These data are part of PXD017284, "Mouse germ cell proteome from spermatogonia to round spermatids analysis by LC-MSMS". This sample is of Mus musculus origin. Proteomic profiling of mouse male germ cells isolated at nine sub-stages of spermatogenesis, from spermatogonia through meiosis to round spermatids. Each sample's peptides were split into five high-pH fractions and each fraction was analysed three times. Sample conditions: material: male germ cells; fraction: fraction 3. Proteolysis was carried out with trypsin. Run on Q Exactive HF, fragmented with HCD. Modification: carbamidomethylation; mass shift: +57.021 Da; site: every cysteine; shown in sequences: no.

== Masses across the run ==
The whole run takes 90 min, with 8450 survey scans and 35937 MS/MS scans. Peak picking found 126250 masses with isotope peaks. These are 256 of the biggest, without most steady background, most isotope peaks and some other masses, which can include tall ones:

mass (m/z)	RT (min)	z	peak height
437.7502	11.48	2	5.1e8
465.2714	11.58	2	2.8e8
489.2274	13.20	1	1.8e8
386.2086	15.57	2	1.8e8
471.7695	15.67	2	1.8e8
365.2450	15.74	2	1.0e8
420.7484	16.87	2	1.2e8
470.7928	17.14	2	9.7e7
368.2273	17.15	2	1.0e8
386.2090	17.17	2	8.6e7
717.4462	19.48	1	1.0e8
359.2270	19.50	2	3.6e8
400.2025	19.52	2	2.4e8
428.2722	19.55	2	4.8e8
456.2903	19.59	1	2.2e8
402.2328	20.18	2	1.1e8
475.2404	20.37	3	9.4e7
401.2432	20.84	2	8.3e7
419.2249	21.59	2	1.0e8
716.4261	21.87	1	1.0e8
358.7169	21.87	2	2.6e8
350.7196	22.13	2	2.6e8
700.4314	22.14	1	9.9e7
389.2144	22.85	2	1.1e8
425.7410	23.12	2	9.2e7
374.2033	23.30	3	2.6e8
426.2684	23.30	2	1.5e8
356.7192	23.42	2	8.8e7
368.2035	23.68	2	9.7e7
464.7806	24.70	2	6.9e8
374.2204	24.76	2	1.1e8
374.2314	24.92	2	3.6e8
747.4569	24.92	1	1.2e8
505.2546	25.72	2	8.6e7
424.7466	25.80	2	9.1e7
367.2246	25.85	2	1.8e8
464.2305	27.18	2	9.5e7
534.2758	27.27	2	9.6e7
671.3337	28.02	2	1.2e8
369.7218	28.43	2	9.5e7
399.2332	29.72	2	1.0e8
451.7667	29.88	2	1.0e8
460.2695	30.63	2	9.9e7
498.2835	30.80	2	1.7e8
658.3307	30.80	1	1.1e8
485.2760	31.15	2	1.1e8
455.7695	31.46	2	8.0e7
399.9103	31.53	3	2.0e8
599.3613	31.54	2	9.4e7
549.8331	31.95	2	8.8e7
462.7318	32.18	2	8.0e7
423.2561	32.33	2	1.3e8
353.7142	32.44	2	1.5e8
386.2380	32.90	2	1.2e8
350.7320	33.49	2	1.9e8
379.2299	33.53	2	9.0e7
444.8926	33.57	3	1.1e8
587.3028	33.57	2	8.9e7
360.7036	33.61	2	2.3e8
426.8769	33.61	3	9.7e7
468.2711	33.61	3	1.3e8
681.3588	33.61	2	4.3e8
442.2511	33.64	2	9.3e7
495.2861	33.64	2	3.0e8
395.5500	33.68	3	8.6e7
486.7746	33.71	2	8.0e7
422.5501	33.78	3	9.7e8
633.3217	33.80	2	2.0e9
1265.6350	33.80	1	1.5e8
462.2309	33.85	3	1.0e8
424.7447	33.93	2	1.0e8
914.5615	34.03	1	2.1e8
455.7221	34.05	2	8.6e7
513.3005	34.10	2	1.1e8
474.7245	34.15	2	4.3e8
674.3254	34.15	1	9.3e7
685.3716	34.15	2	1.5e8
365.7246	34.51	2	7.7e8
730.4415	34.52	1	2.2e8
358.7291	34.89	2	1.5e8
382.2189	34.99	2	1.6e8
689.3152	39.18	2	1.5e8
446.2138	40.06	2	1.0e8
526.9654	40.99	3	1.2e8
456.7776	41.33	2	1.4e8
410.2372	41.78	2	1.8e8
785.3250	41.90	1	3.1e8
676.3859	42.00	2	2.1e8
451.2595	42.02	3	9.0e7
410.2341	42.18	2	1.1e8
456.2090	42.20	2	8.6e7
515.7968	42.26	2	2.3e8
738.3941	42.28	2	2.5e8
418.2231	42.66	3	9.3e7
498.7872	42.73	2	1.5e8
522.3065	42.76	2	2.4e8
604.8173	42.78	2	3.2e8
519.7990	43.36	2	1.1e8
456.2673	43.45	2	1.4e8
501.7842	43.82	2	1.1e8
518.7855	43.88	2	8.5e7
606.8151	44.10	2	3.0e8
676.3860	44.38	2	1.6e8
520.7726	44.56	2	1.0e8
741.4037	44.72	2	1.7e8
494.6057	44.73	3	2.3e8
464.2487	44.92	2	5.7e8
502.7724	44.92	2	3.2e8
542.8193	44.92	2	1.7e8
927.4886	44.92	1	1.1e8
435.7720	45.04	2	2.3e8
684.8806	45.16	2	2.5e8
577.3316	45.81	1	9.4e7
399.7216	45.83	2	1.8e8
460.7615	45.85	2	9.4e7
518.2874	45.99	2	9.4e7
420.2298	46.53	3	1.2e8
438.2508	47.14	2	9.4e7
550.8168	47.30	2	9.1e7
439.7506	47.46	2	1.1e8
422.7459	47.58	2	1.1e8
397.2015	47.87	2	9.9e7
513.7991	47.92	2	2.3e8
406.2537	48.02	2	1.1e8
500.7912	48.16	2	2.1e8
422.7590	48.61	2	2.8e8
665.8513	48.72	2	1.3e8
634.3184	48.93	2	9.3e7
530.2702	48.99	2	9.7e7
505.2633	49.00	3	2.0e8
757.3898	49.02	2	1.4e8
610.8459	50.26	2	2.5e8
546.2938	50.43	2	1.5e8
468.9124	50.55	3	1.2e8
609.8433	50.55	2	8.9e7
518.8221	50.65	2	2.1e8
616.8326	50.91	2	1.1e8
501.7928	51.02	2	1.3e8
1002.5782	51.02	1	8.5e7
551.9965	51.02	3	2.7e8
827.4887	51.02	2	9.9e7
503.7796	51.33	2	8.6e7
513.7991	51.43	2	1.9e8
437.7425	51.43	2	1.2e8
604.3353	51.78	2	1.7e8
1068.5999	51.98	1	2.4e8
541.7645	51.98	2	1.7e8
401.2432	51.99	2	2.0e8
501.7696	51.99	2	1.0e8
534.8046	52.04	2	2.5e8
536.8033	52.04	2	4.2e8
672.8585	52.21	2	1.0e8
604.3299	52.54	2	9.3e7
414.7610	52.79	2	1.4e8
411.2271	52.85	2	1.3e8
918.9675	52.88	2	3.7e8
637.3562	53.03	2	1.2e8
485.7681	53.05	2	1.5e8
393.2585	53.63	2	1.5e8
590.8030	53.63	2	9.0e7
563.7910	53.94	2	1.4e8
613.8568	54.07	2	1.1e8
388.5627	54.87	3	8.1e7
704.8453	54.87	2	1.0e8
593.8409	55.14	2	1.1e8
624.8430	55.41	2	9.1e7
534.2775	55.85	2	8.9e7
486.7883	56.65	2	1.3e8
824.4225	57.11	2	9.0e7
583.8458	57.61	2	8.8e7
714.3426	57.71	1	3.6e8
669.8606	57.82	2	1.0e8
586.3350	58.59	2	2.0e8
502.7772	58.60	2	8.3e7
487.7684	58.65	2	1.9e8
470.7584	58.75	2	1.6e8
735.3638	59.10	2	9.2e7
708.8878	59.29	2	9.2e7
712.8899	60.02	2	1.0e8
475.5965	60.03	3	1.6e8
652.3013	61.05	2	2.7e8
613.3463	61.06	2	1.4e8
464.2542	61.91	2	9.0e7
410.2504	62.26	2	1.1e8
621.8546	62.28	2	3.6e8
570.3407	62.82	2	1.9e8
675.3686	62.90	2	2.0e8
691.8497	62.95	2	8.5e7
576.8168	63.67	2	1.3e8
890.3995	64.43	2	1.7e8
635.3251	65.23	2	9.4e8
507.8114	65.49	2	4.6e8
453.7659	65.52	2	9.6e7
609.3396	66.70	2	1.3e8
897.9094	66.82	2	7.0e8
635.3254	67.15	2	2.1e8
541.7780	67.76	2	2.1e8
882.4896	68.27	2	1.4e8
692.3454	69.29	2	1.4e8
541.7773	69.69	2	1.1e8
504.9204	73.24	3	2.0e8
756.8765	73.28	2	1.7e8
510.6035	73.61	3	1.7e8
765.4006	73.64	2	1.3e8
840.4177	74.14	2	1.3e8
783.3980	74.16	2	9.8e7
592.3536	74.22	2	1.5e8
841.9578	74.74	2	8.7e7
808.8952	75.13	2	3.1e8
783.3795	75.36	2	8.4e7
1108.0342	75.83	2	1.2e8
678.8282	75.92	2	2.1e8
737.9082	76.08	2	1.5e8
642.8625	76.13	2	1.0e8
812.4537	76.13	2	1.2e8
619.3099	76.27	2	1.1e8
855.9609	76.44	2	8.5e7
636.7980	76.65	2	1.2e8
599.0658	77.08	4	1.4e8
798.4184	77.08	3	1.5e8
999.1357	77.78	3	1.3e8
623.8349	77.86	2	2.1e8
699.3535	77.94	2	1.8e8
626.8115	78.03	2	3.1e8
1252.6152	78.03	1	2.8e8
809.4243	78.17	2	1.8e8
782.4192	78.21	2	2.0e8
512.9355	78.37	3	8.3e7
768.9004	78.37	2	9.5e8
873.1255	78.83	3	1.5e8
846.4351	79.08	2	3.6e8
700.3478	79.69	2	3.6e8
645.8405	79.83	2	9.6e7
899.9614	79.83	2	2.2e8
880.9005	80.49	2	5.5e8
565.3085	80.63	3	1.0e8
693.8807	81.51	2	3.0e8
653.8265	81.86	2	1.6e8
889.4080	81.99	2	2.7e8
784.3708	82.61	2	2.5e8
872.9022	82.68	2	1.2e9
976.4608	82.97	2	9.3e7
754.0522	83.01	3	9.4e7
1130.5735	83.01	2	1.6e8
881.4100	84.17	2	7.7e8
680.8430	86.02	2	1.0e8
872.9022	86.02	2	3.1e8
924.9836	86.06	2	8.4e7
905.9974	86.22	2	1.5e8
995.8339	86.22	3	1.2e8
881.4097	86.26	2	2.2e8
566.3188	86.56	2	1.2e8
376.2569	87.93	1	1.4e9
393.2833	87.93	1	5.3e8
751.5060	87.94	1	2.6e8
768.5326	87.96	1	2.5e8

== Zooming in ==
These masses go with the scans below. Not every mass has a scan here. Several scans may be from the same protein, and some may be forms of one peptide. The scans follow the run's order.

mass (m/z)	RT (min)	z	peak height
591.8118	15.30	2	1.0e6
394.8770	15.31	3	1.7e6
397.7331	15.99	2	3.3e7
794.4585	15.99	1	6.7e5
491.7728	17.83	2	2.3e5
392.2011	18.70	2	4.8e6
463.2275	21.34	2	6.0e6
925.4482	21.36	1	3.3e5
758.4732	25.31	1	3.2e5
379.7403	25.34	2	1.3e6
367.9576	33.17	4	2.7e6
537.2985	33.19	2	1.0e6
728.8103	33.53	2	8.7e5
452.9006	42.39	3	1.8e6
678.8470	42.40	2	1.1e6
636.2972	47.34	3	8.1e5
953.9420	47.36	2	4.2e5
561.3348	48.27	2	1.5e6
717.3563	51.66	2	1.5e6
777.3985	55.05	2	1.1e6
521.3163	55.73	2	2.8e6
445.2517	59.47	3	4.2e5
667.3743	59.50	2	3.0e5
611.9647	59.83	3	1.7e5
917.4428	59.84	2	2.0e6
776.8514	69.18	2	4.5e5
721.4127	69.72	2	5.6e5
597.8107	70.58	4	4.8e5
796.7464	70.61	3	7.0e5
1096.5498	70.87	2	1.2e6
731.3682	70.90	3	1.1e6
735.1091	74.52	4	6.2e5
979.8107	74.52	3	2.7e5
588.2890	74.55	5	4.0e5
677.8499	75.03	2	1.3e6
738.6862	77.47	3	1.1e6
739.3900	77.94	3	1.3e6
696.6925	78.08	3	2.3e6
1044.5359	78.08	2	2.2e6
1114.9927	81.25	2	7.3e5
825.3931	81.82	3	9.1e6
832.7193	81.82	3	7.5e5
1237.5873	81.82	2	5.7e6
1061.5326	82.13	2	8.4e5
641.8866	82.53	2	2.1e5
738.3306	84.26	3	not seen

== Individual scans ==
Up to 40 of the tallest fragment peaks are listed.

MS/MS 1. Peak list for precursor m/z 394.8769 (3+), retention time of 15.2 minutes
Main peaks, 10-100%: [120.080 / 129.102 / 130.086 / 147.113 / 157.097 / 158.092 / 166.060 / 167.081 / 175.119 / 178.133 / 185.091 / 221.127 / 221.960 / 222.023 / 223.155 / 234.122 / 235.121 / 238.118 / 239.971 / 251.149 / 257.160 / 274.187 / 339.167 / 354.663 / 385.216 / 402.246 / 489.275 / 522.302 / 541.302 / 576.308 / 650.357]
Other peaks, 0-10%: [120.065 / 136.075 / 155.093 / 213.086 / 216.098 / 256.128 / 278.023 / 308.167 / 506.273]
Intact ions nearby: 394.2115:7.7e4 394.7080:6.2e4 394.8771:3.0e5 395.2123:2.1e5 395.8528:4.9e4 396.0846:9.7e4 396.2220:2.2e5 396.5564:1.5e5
Ranking:
* LHPSATSSQVR [near certain, 99%]
From: RAD51-associated protein 1 (Rad51ap1, Q8C551)
Peak assignments: 175.119 y1, 274.187 y2, 402.246 y3, 489.275 y4, 576.308 y5, 251.149 b2, 506.273 b5, 158.092 y1-NH3, 257.160 y2-NH3, 385.216 y3-NH3, 223.155 a2, 157.097 int. PS-CO, 167.081 int. PS-H2O, 185.091 int. PS, 216.098 int. SQ, 235.121 int. HP, 238.118 int. PSA-H2O, 256.128 int. PSA

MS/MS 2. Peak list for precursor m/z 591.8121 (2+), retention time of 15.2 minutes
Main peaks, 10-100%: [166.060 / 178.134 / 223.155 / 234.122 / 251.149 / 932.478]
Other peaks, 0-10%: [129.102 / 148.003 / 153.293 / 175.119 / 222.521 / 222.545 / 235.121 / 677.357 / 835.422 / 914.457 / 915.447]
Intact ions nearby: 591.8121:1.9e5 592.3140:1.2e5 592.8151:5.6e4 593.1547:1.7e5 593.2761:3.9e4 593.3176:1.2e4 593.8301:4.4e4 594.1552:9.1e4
Ranking:
* LHPSATSSQVR [very likely, 90%]
From: RAD51-associated protein 1 (Rad51ap1, Q8C551)
Peak assignments: 175.119 y1, 677.357 y6, 835.422 y8, 932.478 y9, 251.149 b2, 915.447 y9-NH3, 223.155 a2, 235.121 int. HP

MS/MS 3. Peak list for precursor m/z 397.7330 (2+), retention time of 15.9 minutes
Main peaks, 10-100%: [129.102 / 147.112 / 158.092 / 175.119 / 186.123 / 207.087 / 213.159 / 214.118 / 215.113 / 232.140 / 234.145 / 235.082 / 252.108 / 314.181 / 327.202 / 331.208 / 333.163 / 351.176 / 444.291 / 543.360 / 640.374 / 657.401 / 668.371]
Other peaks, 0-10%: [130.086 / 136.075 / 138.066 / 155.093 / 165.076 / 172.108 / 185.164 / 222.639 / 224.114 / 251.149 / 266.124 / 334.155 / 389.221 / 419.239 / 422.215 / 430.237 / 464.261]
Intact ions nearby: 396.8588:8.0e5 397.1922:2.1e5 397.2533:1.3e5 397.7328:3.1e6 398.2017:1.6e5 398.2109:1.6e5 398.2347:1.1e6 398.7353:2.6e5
Ranking:
* HNVIVGR [near certain, 99%]
From: Structural maintenance of chromosomes protein 3 (Smc3, Q9CW03)
Peak assignments: 175.119 y1, 232.140 y2, 331.208 y3, 444.291 y4, 543.360 y5, 657.401 y6, 252.108 b2, 351.176 b3, 464.261 b4, 158.092 y1-NH3, 215.113 y2-NH3, 314.181 y3-NH3, 640.374 y6-NH3, 235.082 b2-NH3, 333.163 b3-H2O, 224.114 a2, 389.221 parent-NH3^2+, 185.164 int. VI-CO, 186.123 int. NV-CO, 213.159 int. VI, 214.118 int. NV, 327.202 int. NVI

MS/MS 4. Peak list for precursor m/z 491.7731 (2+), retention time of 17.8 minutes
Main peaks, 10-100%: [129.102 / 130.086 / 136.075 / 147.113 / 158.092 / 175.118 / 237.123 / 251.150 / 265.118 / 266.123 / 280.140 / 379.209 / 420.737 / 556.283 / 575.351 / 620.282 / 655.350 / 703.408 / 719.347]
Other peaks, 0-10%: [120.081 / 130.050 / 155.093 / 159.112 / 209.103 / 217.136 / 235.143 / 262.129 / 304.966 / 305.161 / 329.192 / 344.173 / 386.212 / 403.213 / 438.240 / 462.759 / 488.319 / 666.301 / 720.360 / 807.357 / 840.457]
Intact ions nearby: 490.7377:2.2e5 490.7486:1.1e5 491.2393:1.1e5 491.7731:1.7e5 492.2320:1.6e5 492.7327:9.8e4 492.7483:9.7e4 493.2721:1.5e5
Ranking:
* AAHQSSLLR [near certain, 99%]
From: Centrosome-associated protein 350 (Cep350, E9Q309)
Peak assignments: 175.118 y1, 488.319 y4, 575.351 y5, 703.408 y6, 840.457 y7, 420.737 y7^2+, 280.140 b3, 158.092 y1-NH3, 262.129 b3-H2O

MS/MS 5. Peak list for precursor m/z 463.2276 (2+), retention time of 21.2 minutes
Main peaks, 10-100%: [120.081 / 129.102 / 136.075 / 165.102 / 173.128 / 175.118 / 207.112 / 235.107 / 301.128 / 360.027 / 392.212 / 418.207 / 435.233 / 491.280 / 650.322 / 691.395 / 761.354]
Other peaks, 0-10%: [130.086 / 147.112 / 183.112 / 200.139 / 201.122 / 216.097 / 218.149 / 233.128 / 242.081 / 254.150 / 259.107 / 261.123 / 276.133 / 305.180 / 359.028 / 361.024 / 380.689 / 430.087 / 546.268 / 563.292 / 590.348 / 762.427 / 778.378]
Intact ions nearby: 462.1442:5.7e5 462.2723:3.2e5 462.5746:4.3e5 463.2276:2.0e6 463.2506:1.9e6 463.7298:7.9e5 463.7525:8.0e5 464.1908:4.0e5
Ranking:
* FQSQPYR [near certain, 99%]
From: Tetratricopeptide repeat protein 4 (Ttc4, Q8R3H9)
Peak assignments: 175.118 y1, 435.233 y3, 563.292 y4, 650.322 y5, 778.378 y6, 276.133 b2, 418.207 y3-NH3, 546.268 y4-NH3, 761.354 y6-NH3, 380.689 y6-H2O^2+, 259.107 b2-NH3, 216.097 int. QS, 233.128 int. PY-CO, 261.123 int. PY, 120.081 imm. F, 136.075 imm. Y

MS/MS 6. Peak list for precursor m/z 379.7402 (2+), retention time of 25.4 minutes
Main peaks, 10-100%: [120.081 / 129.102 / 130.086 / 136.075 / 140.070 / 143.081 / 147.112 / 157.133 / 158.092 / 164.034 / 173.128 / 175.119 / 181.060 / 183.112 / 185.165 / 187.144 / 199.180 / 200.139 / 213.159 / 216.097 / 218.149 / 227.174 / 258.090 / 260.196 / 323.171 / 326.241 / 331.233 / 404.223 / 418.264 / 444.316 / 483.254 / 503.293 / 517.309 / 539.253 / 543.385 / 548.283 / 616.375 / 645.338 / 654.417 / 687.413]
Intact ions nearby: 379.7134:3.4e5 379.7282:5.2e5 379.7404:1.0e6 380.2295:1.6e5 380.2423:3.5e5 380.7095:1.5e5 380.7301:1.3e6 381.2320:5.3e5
Ranking:
* SQVLLAK [near certain, 98%]
From: Tetratricopeptide repeat protein 21B (Ttc21b, Q0HA38)
Peak assignments: 147.112 y1, 218.149 y2, 331.233 y3, 444.316 y4, 543.385 y5, 216.097 b2, 129.102 y1-H2O, 130.086 y1-NH3, 200.139 y2-H2O, 654.417 y6-NH3, 326.241 int. VLL

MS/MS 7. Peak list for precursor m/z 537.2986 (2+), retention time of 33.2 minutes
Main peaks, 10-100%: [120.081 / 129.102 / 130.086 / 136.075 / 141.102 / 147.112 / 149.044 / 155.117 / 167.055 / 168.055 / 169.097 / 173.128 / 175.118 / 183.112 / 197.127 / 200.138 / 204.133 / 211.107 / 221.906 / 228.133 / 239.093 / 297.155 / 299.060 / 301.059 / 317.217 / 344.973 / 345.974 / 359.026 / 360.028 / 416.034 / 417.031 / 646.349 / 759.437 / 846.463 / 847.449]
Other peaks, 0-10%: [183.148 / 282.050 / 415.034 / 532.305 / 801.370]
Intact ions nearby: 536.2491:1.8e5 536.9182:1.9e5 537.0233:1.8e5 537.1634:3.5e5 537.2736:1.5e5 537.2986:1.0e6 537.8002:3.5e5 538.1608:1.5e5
Ranking:
* NLSLNSQAVK [near certain, 99%]
From: G2/M phase-specific E3 ubiquitin-protein ligase (G2e3, Q5RJY2)
Peak assignments: 147.112 y1, 317.217 y3, 532.305 y5, 646.349 y6, 759.437 y7, 846.463 y8, 228.133 b2, 129.102 y1-H2O, 130.086 y1-NH3, 211.107 b2-NH3, 297.155 b3-H2O, 200.138 a2

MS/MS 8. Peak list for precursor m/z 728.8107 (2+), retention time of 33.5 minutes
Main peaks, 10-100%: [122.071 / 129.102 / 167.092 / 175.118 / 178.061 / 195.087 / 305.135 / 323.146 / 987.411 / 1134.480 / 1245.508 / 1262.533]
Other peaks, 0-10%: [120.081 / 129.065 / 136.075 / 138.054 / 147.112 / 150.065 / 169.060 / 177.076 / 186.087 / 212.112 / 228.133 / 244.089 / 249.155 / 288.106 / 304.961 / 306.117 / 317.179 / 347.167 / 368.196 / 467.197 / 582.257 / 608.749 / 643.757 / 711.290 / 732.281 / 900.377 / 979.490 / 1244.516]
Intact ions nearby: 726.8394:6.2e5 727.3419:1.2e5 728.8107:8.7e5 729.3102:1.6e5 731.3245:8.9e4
Ranking: unassigned

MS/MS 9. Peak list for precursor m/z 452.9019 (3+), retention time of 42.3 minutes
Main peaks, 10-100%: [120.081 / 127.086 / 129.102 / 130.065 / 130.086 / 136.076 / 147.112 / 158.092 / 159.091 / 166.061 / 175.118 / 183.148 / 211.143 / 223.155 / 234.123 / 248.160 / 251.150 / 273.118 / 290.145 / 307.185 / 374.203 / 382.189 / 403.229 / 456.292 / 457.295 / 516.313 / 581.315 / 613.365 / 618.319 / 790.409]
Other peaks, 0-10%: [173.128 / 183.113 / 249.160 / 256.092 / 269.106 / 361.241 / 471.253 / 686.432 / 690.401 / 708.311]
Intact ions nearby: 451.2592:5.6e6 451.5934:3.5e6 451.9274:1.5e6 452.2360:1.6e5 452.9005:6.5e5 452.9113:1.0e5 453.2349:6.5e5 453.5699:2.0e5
Ranking:
* LHMTSSSPLLDR [near certain, 99%]
From: Centriole and centriolar satellite protein OFD1 (Ofd1, Q80Z25)
Peak assignments: 175.118 y1, 290.145 y2, 403.229 y3, 516.313 y4, 613.365 y5, 307.185 y5^2+, 251.150 b2, 382.189 b3, 158.092 y1-NH3, 273.118 y2-NH3, 223.155 a2, 183.148 int. PL-CO, 211.143 int. PL, 269.106 int. HM

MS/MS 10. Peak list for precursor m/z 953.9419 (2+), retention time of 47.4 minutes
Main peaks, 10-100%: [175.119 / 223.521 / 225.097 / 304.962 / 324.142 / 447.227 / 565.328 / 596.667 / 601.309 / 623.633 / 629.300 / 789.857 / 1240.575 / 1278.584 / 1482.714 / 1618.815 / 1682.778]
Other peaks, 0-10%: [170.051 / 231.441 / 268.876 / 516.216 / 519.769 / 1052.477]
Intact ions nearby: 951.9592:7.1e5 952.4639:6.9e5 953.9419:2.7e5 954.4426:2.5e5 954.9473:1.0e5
Ranking:
* HSFSGLPEQNACLYQR [very likely, 90%]
From: Centriole and centriolar satellite protein OFD1 (Ofd1, Q80Z25)
Peak assignments: 175.119 y1, 1052.477 y8, 1278.584 y10, 1682.778 y14, 225.097 b2, 516.216 b5, 629.300 b6, 601.309 a6

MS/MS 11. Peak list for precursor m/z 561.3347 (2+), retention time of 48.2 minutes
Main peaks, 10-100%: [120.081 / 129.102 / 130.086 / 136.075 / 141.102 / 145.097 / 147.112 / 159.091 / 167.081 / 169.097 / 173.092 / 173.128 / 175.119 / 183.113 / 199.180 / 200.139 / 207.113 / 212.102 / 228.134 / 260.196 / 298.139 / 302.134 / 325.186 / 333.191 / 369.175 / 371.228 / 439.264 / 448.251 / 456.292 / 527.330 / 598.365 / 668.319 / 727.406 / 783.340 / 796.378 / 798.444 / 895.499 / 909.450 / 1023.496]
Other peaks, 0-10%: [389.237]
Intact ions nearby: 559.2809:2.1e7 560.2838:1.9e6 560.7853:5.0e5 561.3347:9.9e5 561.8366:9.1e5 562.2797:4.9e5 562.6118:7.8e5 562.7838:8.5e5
Ranking:
* LLPAEAAPLAR [near certain, 99%]
From: Protoporphyrinogen oxidase (Ppox, P51175)
Peak assignments: 175.119 y1, 456.292 y4, 527.330 y5, 598.365 y6, 727.406 y7, 798.444 y8, 895.499 y9, 448.251 y9^2+, 439.264 y4-NH3, 199.180 a2, 298.139 int. PAE, 369.175 int. PAEA

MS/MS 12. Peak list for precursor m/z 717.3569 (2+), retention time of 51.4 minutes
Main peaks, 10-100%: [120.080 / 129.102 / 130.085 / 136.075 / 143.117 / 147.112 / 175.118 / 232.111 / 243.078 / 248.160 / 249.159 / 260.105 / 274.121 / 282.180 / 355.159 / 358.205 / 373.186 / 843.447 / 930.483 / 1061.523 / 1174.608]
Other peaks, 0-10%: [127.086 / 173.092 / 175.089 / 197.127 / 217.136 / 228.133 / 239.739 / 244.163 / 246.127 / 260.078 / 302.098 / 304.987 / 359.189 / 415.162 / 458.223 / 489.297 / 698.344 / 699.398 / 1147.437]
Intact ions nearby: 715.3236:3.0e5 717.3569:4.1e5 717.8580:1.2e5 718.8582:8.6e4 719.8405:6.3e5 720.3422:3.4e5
Ranking:
* VCLMSPEQLQTK [near certain, 99%]
From: FAD-dependent oxidoreductase domain-containing protein 1 (Foxred1, Q3TQB2)
Peak assignments: 147.112 y1, 248.160 y2, 489.297 y4, 843.447 y7, 930.483 y8, 1061.523 y9, 1174.608 y10, 260.105 b2, 373.186 b3, 129.102 y1-H2O, 130.085 y1-NH3, 358.205 y3-H2O, 359.189 y3-NH3, 232.111 a2, 246.127 int. CL-CO, 274.121 int. CL, 355.159 int. PEQ

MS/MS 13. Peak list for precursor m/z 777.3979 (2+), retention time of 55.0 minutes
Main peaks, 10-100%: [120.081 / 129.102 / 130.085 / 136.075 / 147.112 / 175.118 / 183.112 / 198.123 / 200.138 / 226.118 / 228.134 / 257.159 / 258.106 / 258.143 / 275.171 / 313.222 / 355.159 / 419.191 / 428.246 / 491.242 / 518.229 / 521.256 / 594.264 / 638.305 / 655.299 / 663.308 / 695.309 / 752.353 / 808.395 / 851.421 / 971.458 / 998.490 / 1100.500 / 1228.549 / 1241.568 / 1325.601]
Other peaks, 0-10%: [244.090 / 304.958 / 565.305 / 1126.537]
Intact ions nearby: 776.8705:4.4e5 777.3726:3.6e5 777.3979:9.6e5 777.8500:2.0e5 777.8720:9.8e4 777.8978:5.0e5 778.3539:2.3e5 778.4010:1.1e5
Ranking:
* KALDQFVNFSEQK [near certain, 99%]
From: Structural maintenance of chromosomes protein 3 (Smc3, Q9CW03)
Peak assignments: 147.112 y1, 275.171 y2, 491.242 y4, 638.305 y5, 752.353 y6, 851.421 y7, 998.490 y8, 1126.537 y9, 1241.568 y10, 200.138 b2, 313.222 b3, 428.246 b4, 129.102 y1-H2O, 130.085 y1-NH3, 257.159 y2-H2O, 258.143 y2-NH3, 183.112 b2-NH3, 120.081 imm. F
Probable co-eluting peptide: LNPQEYLTSTACR, 2+, precursor 776.87. Ions: 175.118 y1, 228.134 b2, 594.264 y5, 695.309 y6, 808.395 y7, 971.458 y8, 1100.500 y9, 1228.549 y10, 1325.601 y11

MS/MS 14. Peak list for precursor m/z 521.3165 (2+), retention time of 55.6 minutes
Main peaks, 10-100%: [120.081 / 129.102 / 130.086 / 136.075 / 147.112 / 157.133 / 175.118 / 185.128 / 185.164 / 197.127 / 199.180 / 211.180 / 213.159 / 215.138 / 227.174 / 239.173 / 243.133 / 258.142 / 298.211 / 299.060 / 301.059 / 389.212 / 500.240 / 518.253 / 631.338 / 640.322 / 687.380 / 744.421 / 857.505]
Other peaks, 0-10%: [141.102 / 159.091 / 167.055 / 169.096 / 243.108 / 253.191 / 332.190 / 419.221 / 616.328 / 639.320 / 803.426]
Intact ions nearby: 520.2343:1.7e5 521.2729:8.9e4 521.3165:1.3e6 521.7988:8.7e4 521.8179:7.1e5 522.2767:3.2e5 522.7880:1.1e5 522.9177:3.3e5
Ranking:
* ALLILEGGQK [near certain, 99%]
From: Glycosaminoglycan xylosylkinase (Fam20b, Q8VCS3)
Peak assignments: 147.112 y1, 332.190 y3, 389.212 y4, 518.253 y5, 631.338 y6, 744.421 y7, 857.505 y8, 185.128 b2, 298.211 b3, 129.102 y1-H2O, 130.086 y1-NH3, 258.142 y2-NH3, 500.240 y5-H2O, 157.133 a2, 199.180 int. LL-CO, 215.138 int. LE-CO, 227.174 int. LL, 243.108 int. GGQ, 243.133 int. LE

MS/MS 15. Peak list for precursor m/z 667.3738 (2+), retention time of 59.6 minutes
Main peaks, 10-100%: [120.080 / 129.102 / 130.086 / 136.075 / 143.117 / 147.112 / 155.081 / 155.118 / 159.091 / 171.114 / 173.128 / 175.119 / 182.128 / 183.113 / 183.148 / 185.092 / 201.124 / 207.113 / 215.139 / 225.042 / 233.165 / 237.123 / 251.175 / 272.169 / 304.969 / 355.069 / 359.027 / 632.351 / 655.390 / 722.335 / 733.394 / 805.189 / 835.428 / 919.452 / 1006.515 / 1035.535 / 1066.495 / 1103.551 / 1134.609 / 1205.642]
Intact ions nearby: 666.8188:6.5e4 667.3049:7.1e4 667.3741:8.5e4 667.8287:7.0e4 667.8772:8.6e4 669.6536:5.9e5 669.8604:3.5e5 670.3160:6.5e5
Ranking:
* KAVSILGDEVFR [near certain, 99%]
From: Intermembrane lipid transfer protein VPS13C (Vps13c, Q8BX70)
Peak assignments: 175.119 y1, 722.335 y6, 835.428 y7, 1035.535 y9, 1134.609 y10, 1205.642 y11, 182.128 b2-H2O, 183.113 b2-NH3, 120.080 imm. F

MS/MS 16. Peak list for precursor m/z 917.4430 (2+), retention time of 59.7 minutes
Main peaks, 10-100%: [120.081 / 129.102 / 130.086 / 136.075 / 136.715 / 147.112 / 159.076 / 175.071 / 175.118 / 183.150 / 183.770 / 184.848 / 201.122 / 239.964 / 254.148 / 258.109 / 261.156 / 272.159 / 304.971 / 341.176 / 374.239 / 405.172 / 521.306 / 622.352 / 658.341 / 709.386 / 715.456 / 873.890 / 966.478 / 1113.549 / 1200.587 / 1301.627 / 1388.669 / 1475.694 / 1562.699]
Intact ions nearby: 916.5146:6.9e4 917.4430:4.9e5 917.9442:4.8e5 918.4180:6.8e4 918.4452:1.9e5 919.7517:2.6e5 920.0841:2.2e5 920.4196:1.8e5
Ranking:
* GTLSSSTSFEQSTFLNK [near certain, 99%]
From: Ligand-dependent nuclear receptor-interacting factor 1 (Lrif1, Q8CDD9)
Peak assignments: 147.112 y1, 261.156 y2, 374.239 y3, 521.306 y4, 622.352 y5, 709.386 y6, 966.478 y8, 1113.549 y9, 1200.587 y10, 1301.627 y11, 1388.669 y12, 1475.694 y13, 159.076 b2, 272.159 b3, 129.102 y1-H2O, 130.086 y1-NH3, 254.148 b3-H2O, 341.176 b4-H2O, 175.071 int. SS, 201.122 int. LS, 258.109 int. EQ, 405.172 int. FEQ, 120.081 imm. F

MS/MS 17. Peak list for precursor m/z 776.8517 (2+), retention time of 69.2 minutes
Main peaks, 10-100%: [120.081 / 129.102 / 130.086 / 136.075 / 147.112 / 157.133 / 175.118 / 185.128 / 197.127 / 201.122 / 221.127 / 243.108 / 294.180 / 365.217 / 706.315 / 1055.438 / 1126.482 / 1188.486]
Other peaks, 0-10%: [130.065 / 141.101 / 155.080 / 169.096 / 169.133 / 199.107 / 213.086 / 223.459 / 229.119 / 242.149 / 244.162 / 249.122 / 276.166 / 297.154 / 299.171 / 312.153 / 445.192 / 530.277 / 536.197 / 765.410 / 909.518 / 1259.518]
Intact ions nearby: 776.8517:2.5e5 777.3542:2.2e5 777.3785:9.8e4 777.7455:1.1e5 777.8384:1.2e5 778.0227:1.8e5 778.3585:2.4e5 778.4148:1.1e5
Ranking:
* LANQAADYFGDAFK plus a sodium ion in place of a proton (+21.982 Da), site not determined [very likely, 90%]
From: Programmed cell death 6-interacting protein (Pdcd6ip, Q9WU78)
Peak assignments: 147.112 y1, 294.180 y2, 365.217 y3, 706.315 y6, 1055.438 y9, 1126.482 y10, 185.128 b2, 299.171 b3, 1188.486 b11, 1259.518 b12, 129.102 y1-H2O, 130.086 y1-NH3, 157.133 a2, 243.108 int. NQ, 120.081 imm. F, 136.075 imm. Y

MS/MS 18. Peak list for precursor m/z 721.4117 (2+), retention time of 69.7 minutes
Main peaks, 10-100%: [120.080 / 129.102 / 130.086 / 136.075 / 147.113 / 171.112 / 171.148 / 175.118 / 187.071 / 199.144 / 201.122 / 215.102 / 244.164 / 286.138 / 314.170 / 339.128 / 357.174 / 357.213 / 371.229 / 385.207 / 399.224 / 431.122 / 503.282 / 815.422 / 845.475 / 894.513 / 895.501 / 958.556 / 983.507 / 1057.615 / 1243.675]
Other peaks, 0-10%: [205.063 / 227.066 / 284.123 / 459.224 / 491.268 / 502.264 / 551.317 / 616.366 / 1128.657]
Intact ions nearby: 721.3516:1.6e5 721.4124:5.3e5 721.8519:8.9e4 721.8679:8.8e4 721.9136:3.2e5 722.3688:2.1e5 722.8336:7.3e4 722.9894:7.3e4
Ranking:
* VVN(+0.98)AVLTQIDQIK [near certain, 99%]
From: Pachytene checkpoint protein 2 homolog (Trip13, Q3UA06)
Peak assignments: 147.113 y1, 503.282 y4, 616.366 y5, 845.475 y7, 958.556 y8, 1057.615 y9, 1128.657 y10, 1243.675 y11, 199.144 b2, 314.170 b3, 385.207 b4, 129.102 y1-H2O, 130.086 y1-NH3, 371.229 y3-NH3, 171.148 a2, 357.213 a4, 171.112 int. AV, 187.071 int. N(+0.98)A, 215.102 int. VN(+0.98), 286.138 int. VN(+0.98)A, 357.174 int. QID, 399.224 int. N(+0.98)AVL

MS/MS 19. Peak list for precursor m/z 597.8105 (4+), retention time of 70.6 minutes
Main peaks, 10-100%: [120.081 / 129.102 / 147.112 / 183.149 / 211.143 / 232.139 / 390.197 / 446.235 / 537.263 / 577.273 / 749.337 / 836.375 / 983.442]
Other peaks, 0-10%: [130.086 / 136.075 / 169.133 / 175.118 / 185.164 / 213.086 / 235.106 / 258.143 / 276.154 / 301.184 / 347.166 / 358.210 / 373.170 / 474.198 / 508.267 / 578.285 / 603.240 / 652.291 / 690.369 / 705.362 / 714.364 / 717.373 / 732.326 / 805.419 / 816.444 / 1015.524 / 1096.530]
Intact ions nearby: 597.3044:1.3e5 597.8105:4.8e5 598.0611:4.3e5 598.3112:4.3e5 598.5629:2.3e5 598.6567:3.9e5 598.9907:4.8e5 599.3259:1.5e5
Ranking:
* VLQHSLAHEPVSELSALMVDGR [very likely, 90%]
From: Tetratricopeptide repeat protein 21B (Ttc21b, Q0HA38)
Peak assignments: 175.118 y1, 232.139 y2, 347.166 y3, 446.235 y4, 577.273 y5, 1015.524 b9, 508.267 b9^2+, 714.364 b13^2+, 537.263 y10-NH3^2+, 705.362 b13-H2O^2+, 805.419 b15-H2O^2+, 185.164 a2

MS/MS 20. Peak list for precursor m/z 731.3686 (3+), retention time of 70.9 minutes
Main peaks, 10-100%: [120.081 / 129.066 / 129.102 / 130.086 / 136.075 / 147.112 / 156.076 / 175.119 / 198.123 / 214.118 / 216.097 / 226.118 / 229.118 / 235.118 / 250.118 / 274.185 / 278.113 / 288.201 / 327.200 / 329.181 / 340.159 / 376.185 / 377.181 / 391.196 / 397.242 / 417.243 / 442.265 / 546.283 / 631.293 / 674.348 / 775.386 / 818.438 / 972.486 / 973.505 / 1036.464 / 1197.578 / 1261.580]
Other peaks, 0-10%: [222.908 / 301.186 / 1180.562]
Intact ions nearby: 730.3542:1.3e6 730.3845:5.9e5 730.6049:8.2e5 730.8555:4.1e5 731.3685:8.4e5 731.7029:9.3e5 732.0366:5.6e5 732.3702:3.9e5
Ranking:
* TNLIVNYLPQNM(+15.99)TQEELR [near certain, 99%]
From: ELAV-like protein 1 (Elavl1, P70372)
Peak assignments: 175.119 y1, 288.201 y2, 417.243 y3, 546.283 y4, 674.348 y5, 775.386 y6, 1036.464 y8, 1261.580 y10, 631.293 y10^2+, 216.097 b2, 329.181 b3, 442.265 b4, 818.438 b7, 1197.578 y10-CH4SO, 301.186 a3, 198.123 int. PQ-CO, 214.118 int. VN, 226.118 int. PQ, 250.118 int. NY-CO, 278.113 int. NY, 327.200 int. IVN, 340.159 int. PQN, 377.181 int. VNY, 391.196 int. NYL, 136.075 imm. Y

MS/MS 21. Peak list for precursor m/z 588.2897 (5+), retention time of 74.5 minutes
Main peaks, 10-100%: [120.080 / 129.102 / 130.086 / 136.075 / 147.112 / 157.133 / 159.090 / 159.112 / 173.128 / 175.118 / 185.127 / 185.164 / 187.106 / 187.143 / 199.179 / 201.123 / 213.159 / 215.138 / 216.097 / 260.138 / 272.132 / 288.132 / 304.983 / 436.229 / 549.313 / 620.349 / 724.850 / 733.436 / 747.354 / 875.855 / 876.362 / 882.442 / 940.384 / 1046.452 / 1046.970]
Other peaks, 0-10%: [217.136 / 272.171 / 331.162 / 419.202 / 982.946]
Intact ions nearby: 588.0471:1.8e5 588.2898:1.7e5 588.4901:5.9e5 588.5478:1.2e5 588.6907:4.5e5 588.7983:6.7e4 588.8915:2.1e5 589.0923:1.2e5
Ranking:
* VIAQYHAVMNDHHTSEEELLAIFNR [very likely, 90%]
From: Cell growth-regulating nucleolar protein (Lyar, Q08288)
Peak assignments: 175.118 y1, 436.229 y3, 549.313 y4, 620.349 y5, 733.436 y6, 213.159 b2, 1046.452 b18^2+, 272.132 y2-NH3, 419.202 y3-NH3, 185.164 a2, 157.133 int. IA-CO, 185.127 int. IA, 120.080 imm. F, 136.075 imm. Y

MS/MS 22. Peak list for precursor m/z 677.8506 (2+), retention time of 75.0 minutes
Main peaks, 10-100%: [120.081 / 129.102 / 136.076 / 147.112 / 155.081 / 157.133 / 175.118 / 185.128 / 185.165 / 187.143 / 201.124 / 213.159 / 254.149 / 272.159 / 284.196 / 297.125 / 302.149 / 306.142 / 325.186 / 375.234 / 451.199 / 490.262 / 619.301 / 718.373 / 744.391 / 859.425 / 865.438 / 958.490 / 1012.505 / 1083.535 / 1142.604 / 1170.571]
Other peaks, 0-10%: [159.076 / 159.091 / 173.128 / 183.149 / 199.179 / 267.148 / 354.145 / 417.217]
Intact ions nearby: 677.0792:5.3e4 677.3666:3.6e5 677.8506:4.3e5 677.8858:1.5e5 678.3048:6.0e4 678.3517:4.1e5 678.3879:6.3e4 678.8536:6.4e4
Ranking:
* ALSAFFVEN(+0.98)SLR [near certain, 99%]
From: Conserved oligomeric Golgi complex subunit 6 (Cog6, Q8R3I3)
Peak assignments: 175.118 y1, 375.234 y3, 619.301 y5, 718.373 y6, 1012.505 y8, 1083.535 y9, 1170.571 y10, 185.128 b2, 272.159 b3, 490.262 b5, 865.438 b8, 254.149 b3-H2O, 325.186 b4-H2O, 157.133 a2, 159.076 int. SA, 173.128 int. LS-CO, 201.124 int. LS, 306.142 int. SAF, 120.081 imm. F

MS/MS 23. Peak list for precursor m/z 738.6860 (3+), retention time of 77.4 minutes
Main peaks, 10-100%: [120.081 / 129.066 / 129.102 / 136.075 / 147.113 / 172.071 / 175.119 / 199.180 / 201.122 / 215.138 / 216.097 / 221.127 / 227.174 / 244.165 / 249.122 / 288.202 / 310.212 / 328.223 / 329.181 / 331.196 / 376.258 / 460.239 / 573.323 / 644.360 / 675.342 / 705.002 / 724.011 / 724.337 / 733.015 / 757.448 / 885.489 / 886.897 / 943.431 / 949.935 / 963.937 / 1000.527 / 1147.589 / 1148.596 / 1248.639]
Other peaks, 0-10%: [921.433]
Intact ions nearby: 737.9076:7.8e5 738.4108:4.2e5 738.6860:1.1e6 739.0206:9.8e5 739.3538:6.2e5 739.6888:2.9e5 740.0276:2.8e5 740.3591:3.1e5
Ranking:
* TNLIVNYLPQNMTQEELR, carrying a calcium ion in place of two protons (+37.947 Da) at an undetermined site [long shot, 30%]
* something unlisted [likely, 70%]
From: ELAV-like protein 1 (Elavl1, P70372), if the peptide is right
Peak assignments: 175.119 y1, 288.202 y2, 886.897 y14^2+, 705.002 y17^3+, 216.097 b2, 329.181 b3, 733.015 parent-NH3^3+, 136.075 imm. Y

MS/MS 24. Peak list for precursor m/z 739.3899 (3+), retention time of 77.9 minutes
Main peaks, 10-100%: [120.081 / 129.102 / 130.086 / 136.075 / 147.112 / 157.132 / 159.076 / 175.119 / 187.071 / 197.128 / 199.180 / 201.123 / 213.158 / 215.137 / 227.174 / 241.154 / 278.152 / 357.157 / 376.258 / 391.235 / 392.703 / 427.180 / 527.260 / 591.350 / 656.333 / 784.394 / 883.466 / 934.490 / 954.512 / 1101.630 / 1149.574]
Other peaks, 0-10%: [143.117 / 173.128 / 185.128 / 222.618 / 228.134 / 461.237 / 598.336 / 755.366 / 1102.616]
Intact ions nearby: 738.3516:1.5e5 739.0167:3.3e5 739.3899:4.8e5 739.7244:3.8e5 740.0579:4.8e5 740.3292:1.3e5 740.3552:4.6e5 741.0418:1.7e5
Ranking:
* GELKPMQVALSQDDLTVLMK [near certain, 99%]
From: Intermembrane lipid transfer protein VPS13C (Vps13c, Q8BX70)
Peak assignments: 147.112 y1, 278.152 y2, 391.235 y3, 591.350 y5, 934.490 y8, 1149.574 y10, 187.071 b2, 656.333 b6, 784.394 b7, 392.703 b7^2+, 883.466 b8, 954.512 b9, 129.102 y1-H2O, 130.086 y1-NH3, 159.076 a2, 357.157 int. PMQ, 527.260 int. PMQVA

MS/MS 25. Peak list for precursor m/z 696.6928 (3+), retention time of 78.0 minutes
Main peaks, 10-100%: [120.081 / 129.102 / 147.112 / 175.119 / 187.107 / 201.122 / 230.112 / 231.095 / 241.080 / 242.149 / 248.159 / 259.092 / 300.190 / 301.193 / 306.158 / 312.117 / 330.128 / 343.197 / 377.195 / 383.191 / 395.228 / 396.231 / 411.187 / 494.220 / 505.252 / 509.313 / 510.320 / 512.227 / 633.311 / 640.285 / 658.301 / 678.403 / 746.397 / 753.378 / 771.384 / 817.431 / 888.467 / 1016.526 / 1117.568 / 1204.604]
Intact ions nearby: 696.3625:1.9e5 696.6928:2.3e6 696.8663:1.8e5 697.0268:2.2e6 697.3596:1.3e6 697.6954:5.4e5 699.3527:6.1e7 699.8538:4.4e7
Ranking:
* EEAVTQLISTQAALQQAMR [near certain, 99%]
From: TEX13 family member D (Tex13d, A0A0G2JGA3)
Peak assignments: 175.119 y1, 306.158 y2, 377.195 y3, 505.252 y4, 633.311 y5, 746.397 y6, 817.431 y7, 888.467 y8, 1016.526 y9, 1117.568 y10, 1204.604 y11, 259.092 b2, 330.128 b3, 658.301 b6, 771.384 b7, 241.080 b2-H2O, 312.117 b3-H2O, 411.187 b4-H2O, 512.227 b5-H2O, 640.285 b6-H2O, 753.378 b7-H2O, 231.095 a2, 201.122 int. VT, 230.112 int. TQ, 242.149 int. QL, 343.197 int. TQL

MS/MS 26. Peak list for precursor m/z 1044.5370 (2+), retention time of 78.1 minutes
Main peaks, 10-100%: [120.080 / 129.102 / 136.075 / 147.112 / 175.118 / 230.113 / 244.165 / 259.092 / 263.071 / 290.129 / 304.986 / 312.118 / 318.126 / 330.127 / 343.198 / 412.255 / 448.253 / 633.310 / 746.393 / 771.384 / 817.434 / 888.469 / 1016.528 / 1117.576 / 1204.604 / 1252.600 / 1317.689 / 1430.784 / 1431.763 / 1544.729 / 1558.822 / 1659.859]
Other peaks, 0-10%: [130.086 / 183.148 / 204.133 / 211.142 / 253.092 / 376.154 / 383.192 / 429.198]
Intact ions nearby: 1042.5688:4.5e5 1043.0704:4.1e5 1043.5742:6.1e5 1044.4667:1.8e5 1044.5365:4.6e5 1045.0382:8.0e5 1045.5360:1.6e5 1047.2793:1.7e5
Same neutral mass as scan 25, in a different charge state and at about the same time. Recurring here: scan 25's y1, y5, y6, y7, y8, y9, y10 and y11.
Ranking:
* EEAVTQLISTQAALQQAMR [near certain, 99%]
From: TEX13 family member D (Tex13d, A0A0G2JGA3)
Peak assignments: 175.118 y1, 633.310 y5, 746.393 y6, 817.434 y7, 888.469 y8, 1016.528 y9, 1117.576 y10, 1204.604 y11, 1317.689 y12, 1430.784 y13, 1558.822 y14, 1659.859 y15, 259.092 b2, 330.127 b3, 429.198 b4, 771.384 b7, 312.118 b3-H2O, 230.113 int. TQ, 343.198 int. TQL

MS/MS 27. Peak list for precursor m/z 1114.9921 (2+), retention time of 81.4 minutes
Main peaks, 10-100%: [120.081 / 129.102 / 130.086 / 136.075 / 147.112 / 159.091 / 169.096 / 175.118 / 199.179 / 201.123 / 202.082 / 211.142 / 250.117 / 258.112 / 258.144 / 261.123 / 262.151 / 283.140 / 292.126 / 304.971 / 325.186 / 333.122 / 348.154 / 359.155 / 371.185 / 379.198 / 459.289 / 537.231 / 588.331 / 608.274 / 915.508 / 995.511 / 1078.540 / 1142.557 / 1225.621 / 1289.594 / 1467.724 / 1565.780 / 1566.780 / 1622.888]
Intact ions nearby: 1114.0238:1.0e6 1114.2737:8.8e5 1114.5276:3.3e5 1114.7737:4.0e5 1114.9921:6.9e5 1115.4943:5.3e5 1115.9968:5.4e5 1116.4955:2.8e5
Ranking:
* MSNYDTDLFM(+15.99)PYFEAIQK [very likely, 90%]
From: Alanine--tRNA ligase, cytoplasmic (Aars1, Q8BGQ7)
Peak assignments: 147.112 y1, 459.289 y4, 588.331 y5, 995.511 y8, 1142.557 y9, 333.122 b3, 129.102 y1-H2O, 130.086 y1-NH3, 258.144 y2-NH3, 1225.621 y10-CH4SO, 348.154 int. FEA, 537.231 int. PYFE, 120.081 imm. F, 136.075 imm. Y

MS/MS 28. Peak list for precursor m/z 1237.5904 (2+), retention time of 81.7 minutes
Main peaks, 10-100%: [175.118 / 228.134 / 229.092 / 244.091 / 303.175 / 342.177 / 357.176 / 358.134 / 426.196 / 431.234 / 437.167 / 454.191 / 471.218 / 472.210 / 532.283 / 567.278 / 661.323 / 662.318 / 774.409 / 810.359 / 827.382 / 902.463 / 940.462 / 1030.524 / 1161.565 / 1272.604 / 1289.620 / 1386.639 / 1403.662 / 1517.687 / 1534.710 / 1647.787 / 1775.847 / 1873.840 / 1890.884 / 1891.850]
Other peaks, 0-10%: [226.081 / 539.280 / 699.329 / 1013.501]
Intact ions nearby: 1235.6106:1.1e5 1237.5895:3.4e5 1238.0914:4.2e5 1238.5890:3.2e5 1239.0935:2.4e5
Ranking:
* INNEIDQLMNQMQQIETQQR [near certain, 99%]
From: Structural maintenance of chromosomes protein 3 (Smc3, Q9CW03)
Peak assignments: 175.118 y1, 303.175 y2, 431.234 y3, 532.283 y4, 661.323 y5, 774.409 y6, 902.463 y7, 1030.524 y8, 1161.565 y9, 1289.620 y10, 1403.662 y11, 1534.710 y12, 1647.787 y13, 1775.847 y14, 1890.884 y15, 228.134 b2, 342.177 b3, 471.218 b4, 699.329 b6, 827.382 b7, 940.462 b8, 1013.501 y8-NH3, 1272.604 y10-NH3, 1386.639 y11-NH3, 1517.687 y12-NH3, 1873.840 y15-NH3, 454.191 b4-NH3, 567.278 b5-NH3, 810.359 b7-NH3, 226.081 int. NE-H2O, 229.092 int. NN, 244.091 int. NE, 357.176 int. NEI, 358.134 int. NNE

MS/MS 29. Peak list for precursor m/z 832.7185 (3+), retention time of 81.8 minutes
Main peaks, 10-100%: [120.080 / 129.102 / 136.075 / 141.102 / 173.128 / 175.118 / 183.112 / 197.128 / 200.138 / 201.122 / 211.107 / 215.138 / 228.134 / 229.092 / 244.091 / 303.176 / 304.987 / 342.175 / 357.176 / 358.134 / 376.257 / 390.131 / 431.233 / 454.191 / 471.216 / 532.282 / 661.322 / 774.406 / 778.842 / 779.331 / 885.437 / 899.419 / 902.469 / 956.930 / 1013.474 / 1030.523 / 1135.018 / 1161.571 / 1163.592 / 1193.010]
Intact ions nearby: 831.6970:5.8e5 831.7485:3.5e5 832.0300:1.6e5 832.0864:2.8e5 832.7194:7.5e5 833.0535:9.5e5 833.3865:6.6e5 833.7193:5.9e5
Ranking: no peptide assigned

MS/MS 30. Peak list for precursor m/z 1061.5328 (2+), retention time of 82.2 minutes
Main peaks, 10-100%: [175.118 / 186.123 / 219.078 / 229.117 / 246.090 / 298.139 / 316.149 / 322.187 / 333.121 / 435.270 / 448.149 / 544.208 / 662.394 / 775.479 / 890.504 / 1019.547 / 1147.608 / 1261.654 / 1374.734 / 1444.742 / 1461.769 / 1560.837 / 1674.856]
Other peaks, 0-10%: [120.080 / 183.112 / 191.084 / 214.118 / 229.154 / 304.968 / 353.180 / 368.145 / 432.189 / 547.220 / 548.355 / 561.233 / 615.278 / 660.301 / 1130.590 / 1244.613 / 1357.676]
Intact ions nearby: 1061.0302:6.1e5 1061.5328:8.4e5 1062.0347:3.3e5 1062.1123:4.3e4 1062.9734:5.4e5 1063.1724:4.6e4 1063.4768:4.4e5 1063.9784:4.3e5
Ranking:
* LDSMNVSLNQEDLNLLFR isolated at M+1 [near certain, 99%]
From: Intermembrane lipid transfer protein VPS13C (Vps13c, Q8BX70)
Peak assignments: 175.118 y1, 322.187 y2, 435.270 y3, 548.355 y4, 662.394 y5, 775.479 y6, 890.504 y7, 1019.547 y8, 1147.608 y9, 1261.654 y10, 1374.734 y11, 1461.769 y12, 1560.837 y13, 229.117 b2, 316.149 b3, 561.233 b5, 660.301 b6, 1130.590 y9-NH3, 1244.613 y10-NH3, 1444.742 y12-NH3, 298.139 b3-H2O, 544.208 b5-NH3, 186.123 int. NV-CO, 191.084 int. SM-CO, 214.118 int. NV, 219.078 int. SM, 246.090 int. MN, 333.121 int. SMN, 432.189 int. SMNV, 448.149 int. DSMN, 120.080 imm. F

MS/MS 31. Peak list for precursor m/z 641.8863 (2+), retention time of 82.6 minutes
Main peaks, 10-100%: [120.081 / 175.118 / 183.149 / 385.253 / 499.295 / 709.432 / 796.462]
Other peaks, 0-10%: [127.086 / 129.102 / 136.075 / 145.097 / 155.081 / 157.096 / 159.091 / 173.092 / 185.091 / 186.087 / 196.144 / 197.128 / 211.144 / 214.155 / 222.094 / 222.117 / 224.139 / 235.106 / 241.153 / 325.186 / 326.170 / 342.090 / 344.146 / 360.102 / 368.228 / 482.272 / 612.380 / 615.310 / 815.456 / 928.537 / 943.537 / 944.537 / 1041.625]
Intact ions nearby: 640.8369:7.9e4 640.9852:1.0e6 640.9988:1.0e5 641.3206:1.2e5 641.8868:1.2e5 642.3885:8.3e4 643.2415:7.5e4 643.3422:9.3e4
Ranking:
* QLLLN(+0.98)DIALLR [likely, 65%]
* something unlisted [long shot, 35%]
From: Centriole and centriolar satellite protein OFD1 (Ofd1, Q80Z25), if the peptide is right
Peak assignments: 175.118 y1, 815.456 y7, 928.537 y8, 1041.625 y9, 224.139 b2-H2O, 214.155 a2

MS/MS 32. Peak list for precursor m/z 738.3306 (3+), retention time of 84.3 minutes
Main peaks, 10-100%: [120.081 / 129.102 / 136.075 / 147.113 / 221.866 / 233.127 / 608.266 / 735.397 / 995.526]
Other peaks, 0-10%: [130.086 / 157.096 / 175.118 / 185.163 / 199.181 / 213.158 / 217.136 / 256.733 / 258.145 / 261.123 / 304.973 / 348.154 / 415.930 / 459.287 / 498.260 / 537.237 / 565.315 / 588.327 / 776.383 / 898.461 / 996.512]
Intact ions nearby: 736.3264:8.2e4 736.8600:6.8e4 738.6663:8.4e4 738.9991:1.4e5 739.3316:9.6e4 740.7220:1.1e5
Against scan 27, this peptide measures about 16.00 Da lighter. The peaks in common include that scan's y1, y4, y5 and y8.
Ranking:
* MSNYDTDLFMPYFEAIQK [very likely, 90%]
From: Alanine--tRNA ligase, cytoplasmic (Aars1, Q8BGQ7)
Peak assignments: 147.113 y1, 459.287 y4, 588.327 y5, 735.397 y6, 898.461 y7, 995.526 y8, 498.260 y8^2+, 129.102 y1-H2O, 130.086 y1-NH3, 258.145 y2-NH3, 233.127 int. PY-CO, 261.123 int. PY, 348.154 int. FEA, 608.266 int. PYFEA, 120.081 imm. F, 136.075 imm. Y

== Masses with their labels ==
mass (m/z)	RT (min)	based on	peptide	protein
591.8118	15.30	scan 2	LHPSATSSQVR	Rad51ap1
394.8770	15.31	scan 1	LHPSATSSQVR	Rad51ap1
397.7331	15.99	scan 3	HNVIVGR	Smc3
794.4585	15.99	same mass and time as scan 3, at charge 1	HNVIVGR	Smc3
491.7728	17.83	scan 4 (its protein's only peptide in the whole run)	AAHQSSLLR	Cep350 (rests on one peptide)
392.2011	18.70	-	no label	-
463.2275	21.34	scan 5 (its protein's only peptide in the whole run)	FQSQPYR	Ttc4 (rests on one peptide)
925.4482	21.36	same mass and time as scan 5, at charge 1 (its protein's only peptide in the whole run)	FQSQPYR	Ttc4 (rests on one peptide)
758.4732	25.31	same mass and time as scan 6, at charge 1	SQVLLAK	Ttc21b
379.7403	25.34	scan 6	SQVLLAK	Ttc21b
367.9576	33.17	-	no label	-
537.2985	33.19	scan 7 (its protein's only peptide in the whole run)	NLSLNSQAVK	G2e3 (rests on one peptide)
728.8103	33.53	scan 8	no label	-
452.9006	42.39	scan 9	LHMTSSSPLLDR	Ofd1
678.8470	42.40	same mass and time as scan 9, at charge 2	LHMTSSSPLLDR	Ofd1
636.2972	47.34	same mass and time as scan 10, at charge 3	HSFSGLPEQNACLYQR	Ofd1
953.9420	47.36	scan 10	HSFSGLPEQNACLYQR	Ofd1
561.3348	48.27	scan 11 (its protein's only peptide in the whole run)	LLPAEAAPLAR	Ppox (rests on one peptide)
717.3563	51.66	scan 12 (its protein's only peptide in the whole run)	VCLMSPEQLQTK	Foxred1 (rests on one peptide)
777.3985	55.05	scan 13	KALDQFVNFSEQK	Smc3
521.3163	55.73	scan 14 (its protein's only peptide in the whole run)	ALLILEGGQK	Fam20b (rests on one peptide)
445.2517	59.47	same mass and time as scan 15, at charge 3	KAVSILGDEVFR	Vps13c
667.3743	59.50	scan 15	KAVSILGDEVFR	Vps13c
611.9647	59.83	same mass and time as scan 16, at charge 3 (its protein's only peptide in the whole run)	GTLSSSTSFEQSTFLNK	Lrif1 (rests on one peptide)
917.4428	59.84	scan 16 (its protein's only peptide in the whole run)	GTLSSSTSFEQSTFLNK	Lrif1 (rests on one peptide)
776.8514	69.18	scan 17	LANQAADYFGDAFK, carrying a sodium ion in place of a proton (+21.982 Da) at an undetermined site	Pdcd6ip
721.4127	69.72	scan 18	VVN(+0.98)AVLTQIDQIK	Trip13
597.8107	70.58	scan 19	VLQHSLAHEPVSELSALMVDGR	Ttc21b
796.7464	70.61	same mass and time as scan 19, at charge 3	VLQHSLAHEPVSELSALMVDGR	Ttc21b
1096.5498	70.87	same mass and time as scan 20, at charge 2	TNLIVNYLPQNM(+15.99)TQEELR	Elavl1
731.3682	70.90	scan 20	TNLIVNYLPQNM(+15.99)TQEELR	Elavl1
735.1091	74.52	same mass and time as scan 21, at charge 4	VIAQYHAVMNDHHTSEEELLAIFNR	Lyar
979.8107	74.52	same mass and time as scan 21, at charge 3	VIAQYHAVMNDHHTSEEELLAIFNR	Lyar
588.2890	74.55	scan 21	VIAQYHAVMNDHHTSEEELLAIFNR	Lyar
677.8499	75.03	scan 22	ALSAFFVEN(+0.98)SLR	Cog6
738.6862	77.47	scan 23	TNLIVNYLPQNMTQEELR, carrying a calcium ion in place of two protons (+37.947 Da) at an undetermined site (only a guess)	Elavl1, if the peptide is right
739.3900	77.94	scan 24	GELKPMQVALSQDDLTVLMK	Vps13c
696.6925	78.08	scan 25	EEAVTQLISTQAALQQAMR	Tex13d
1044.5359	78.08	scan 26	EEAVTQLISTQAALQQAMR	Tex13d
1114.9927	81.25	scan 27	MSNYDTDLFM(+15.99)PYFEAIQK	Aars1
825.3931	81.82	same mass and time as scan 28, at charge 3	INNEIDQLMNQMQQIETQQR	Smc3
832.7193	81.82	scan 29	no label	-
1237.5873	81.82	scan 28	INNEIDQLMNQMQQIETQQR	Smc3
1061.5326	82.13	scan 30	LDSMNVSLNQEDLNLLFR isolated at M+1	Vps13c
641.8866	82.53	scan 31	QLLLN(+0.98)DIALLR (uncertain)	Ofd1, if the peptide is right
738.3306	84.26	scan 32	MSNYDTDLFMPYFEAIQK	Aars1

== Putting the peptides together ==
- Scans 3, 13 and 28: 3 peptides of Structural maintenance of chromosomes protein 3 (Smc3, Q9CW03). These scans cover residues 27-33, 707-726 and 985-997 of its 1217 residues.
- Scans 6 and 19: 2 peptides of Tetratricopeptide repeat protein 21B (Ttc21b, Q0HA38). These scans cover residues 810-838 of its 1315 residues.
- Scans 9 and 10: 2 peptides of Centriole and centriolar satellite protein OFD1 (Ofd1, Q80Z25). These scans cover residues 760-771 and 797-812 of its 1017 residues. Scan 31 may belong here too.
- Scans 15, 24 and 30: 3 peptides of Intermembrane lipid transfer protein VPS13C (Vps13c, Q8BX70). These scans cover residues 1346-1363, 1657-1668 and 1858-1877 of its 3748 residues.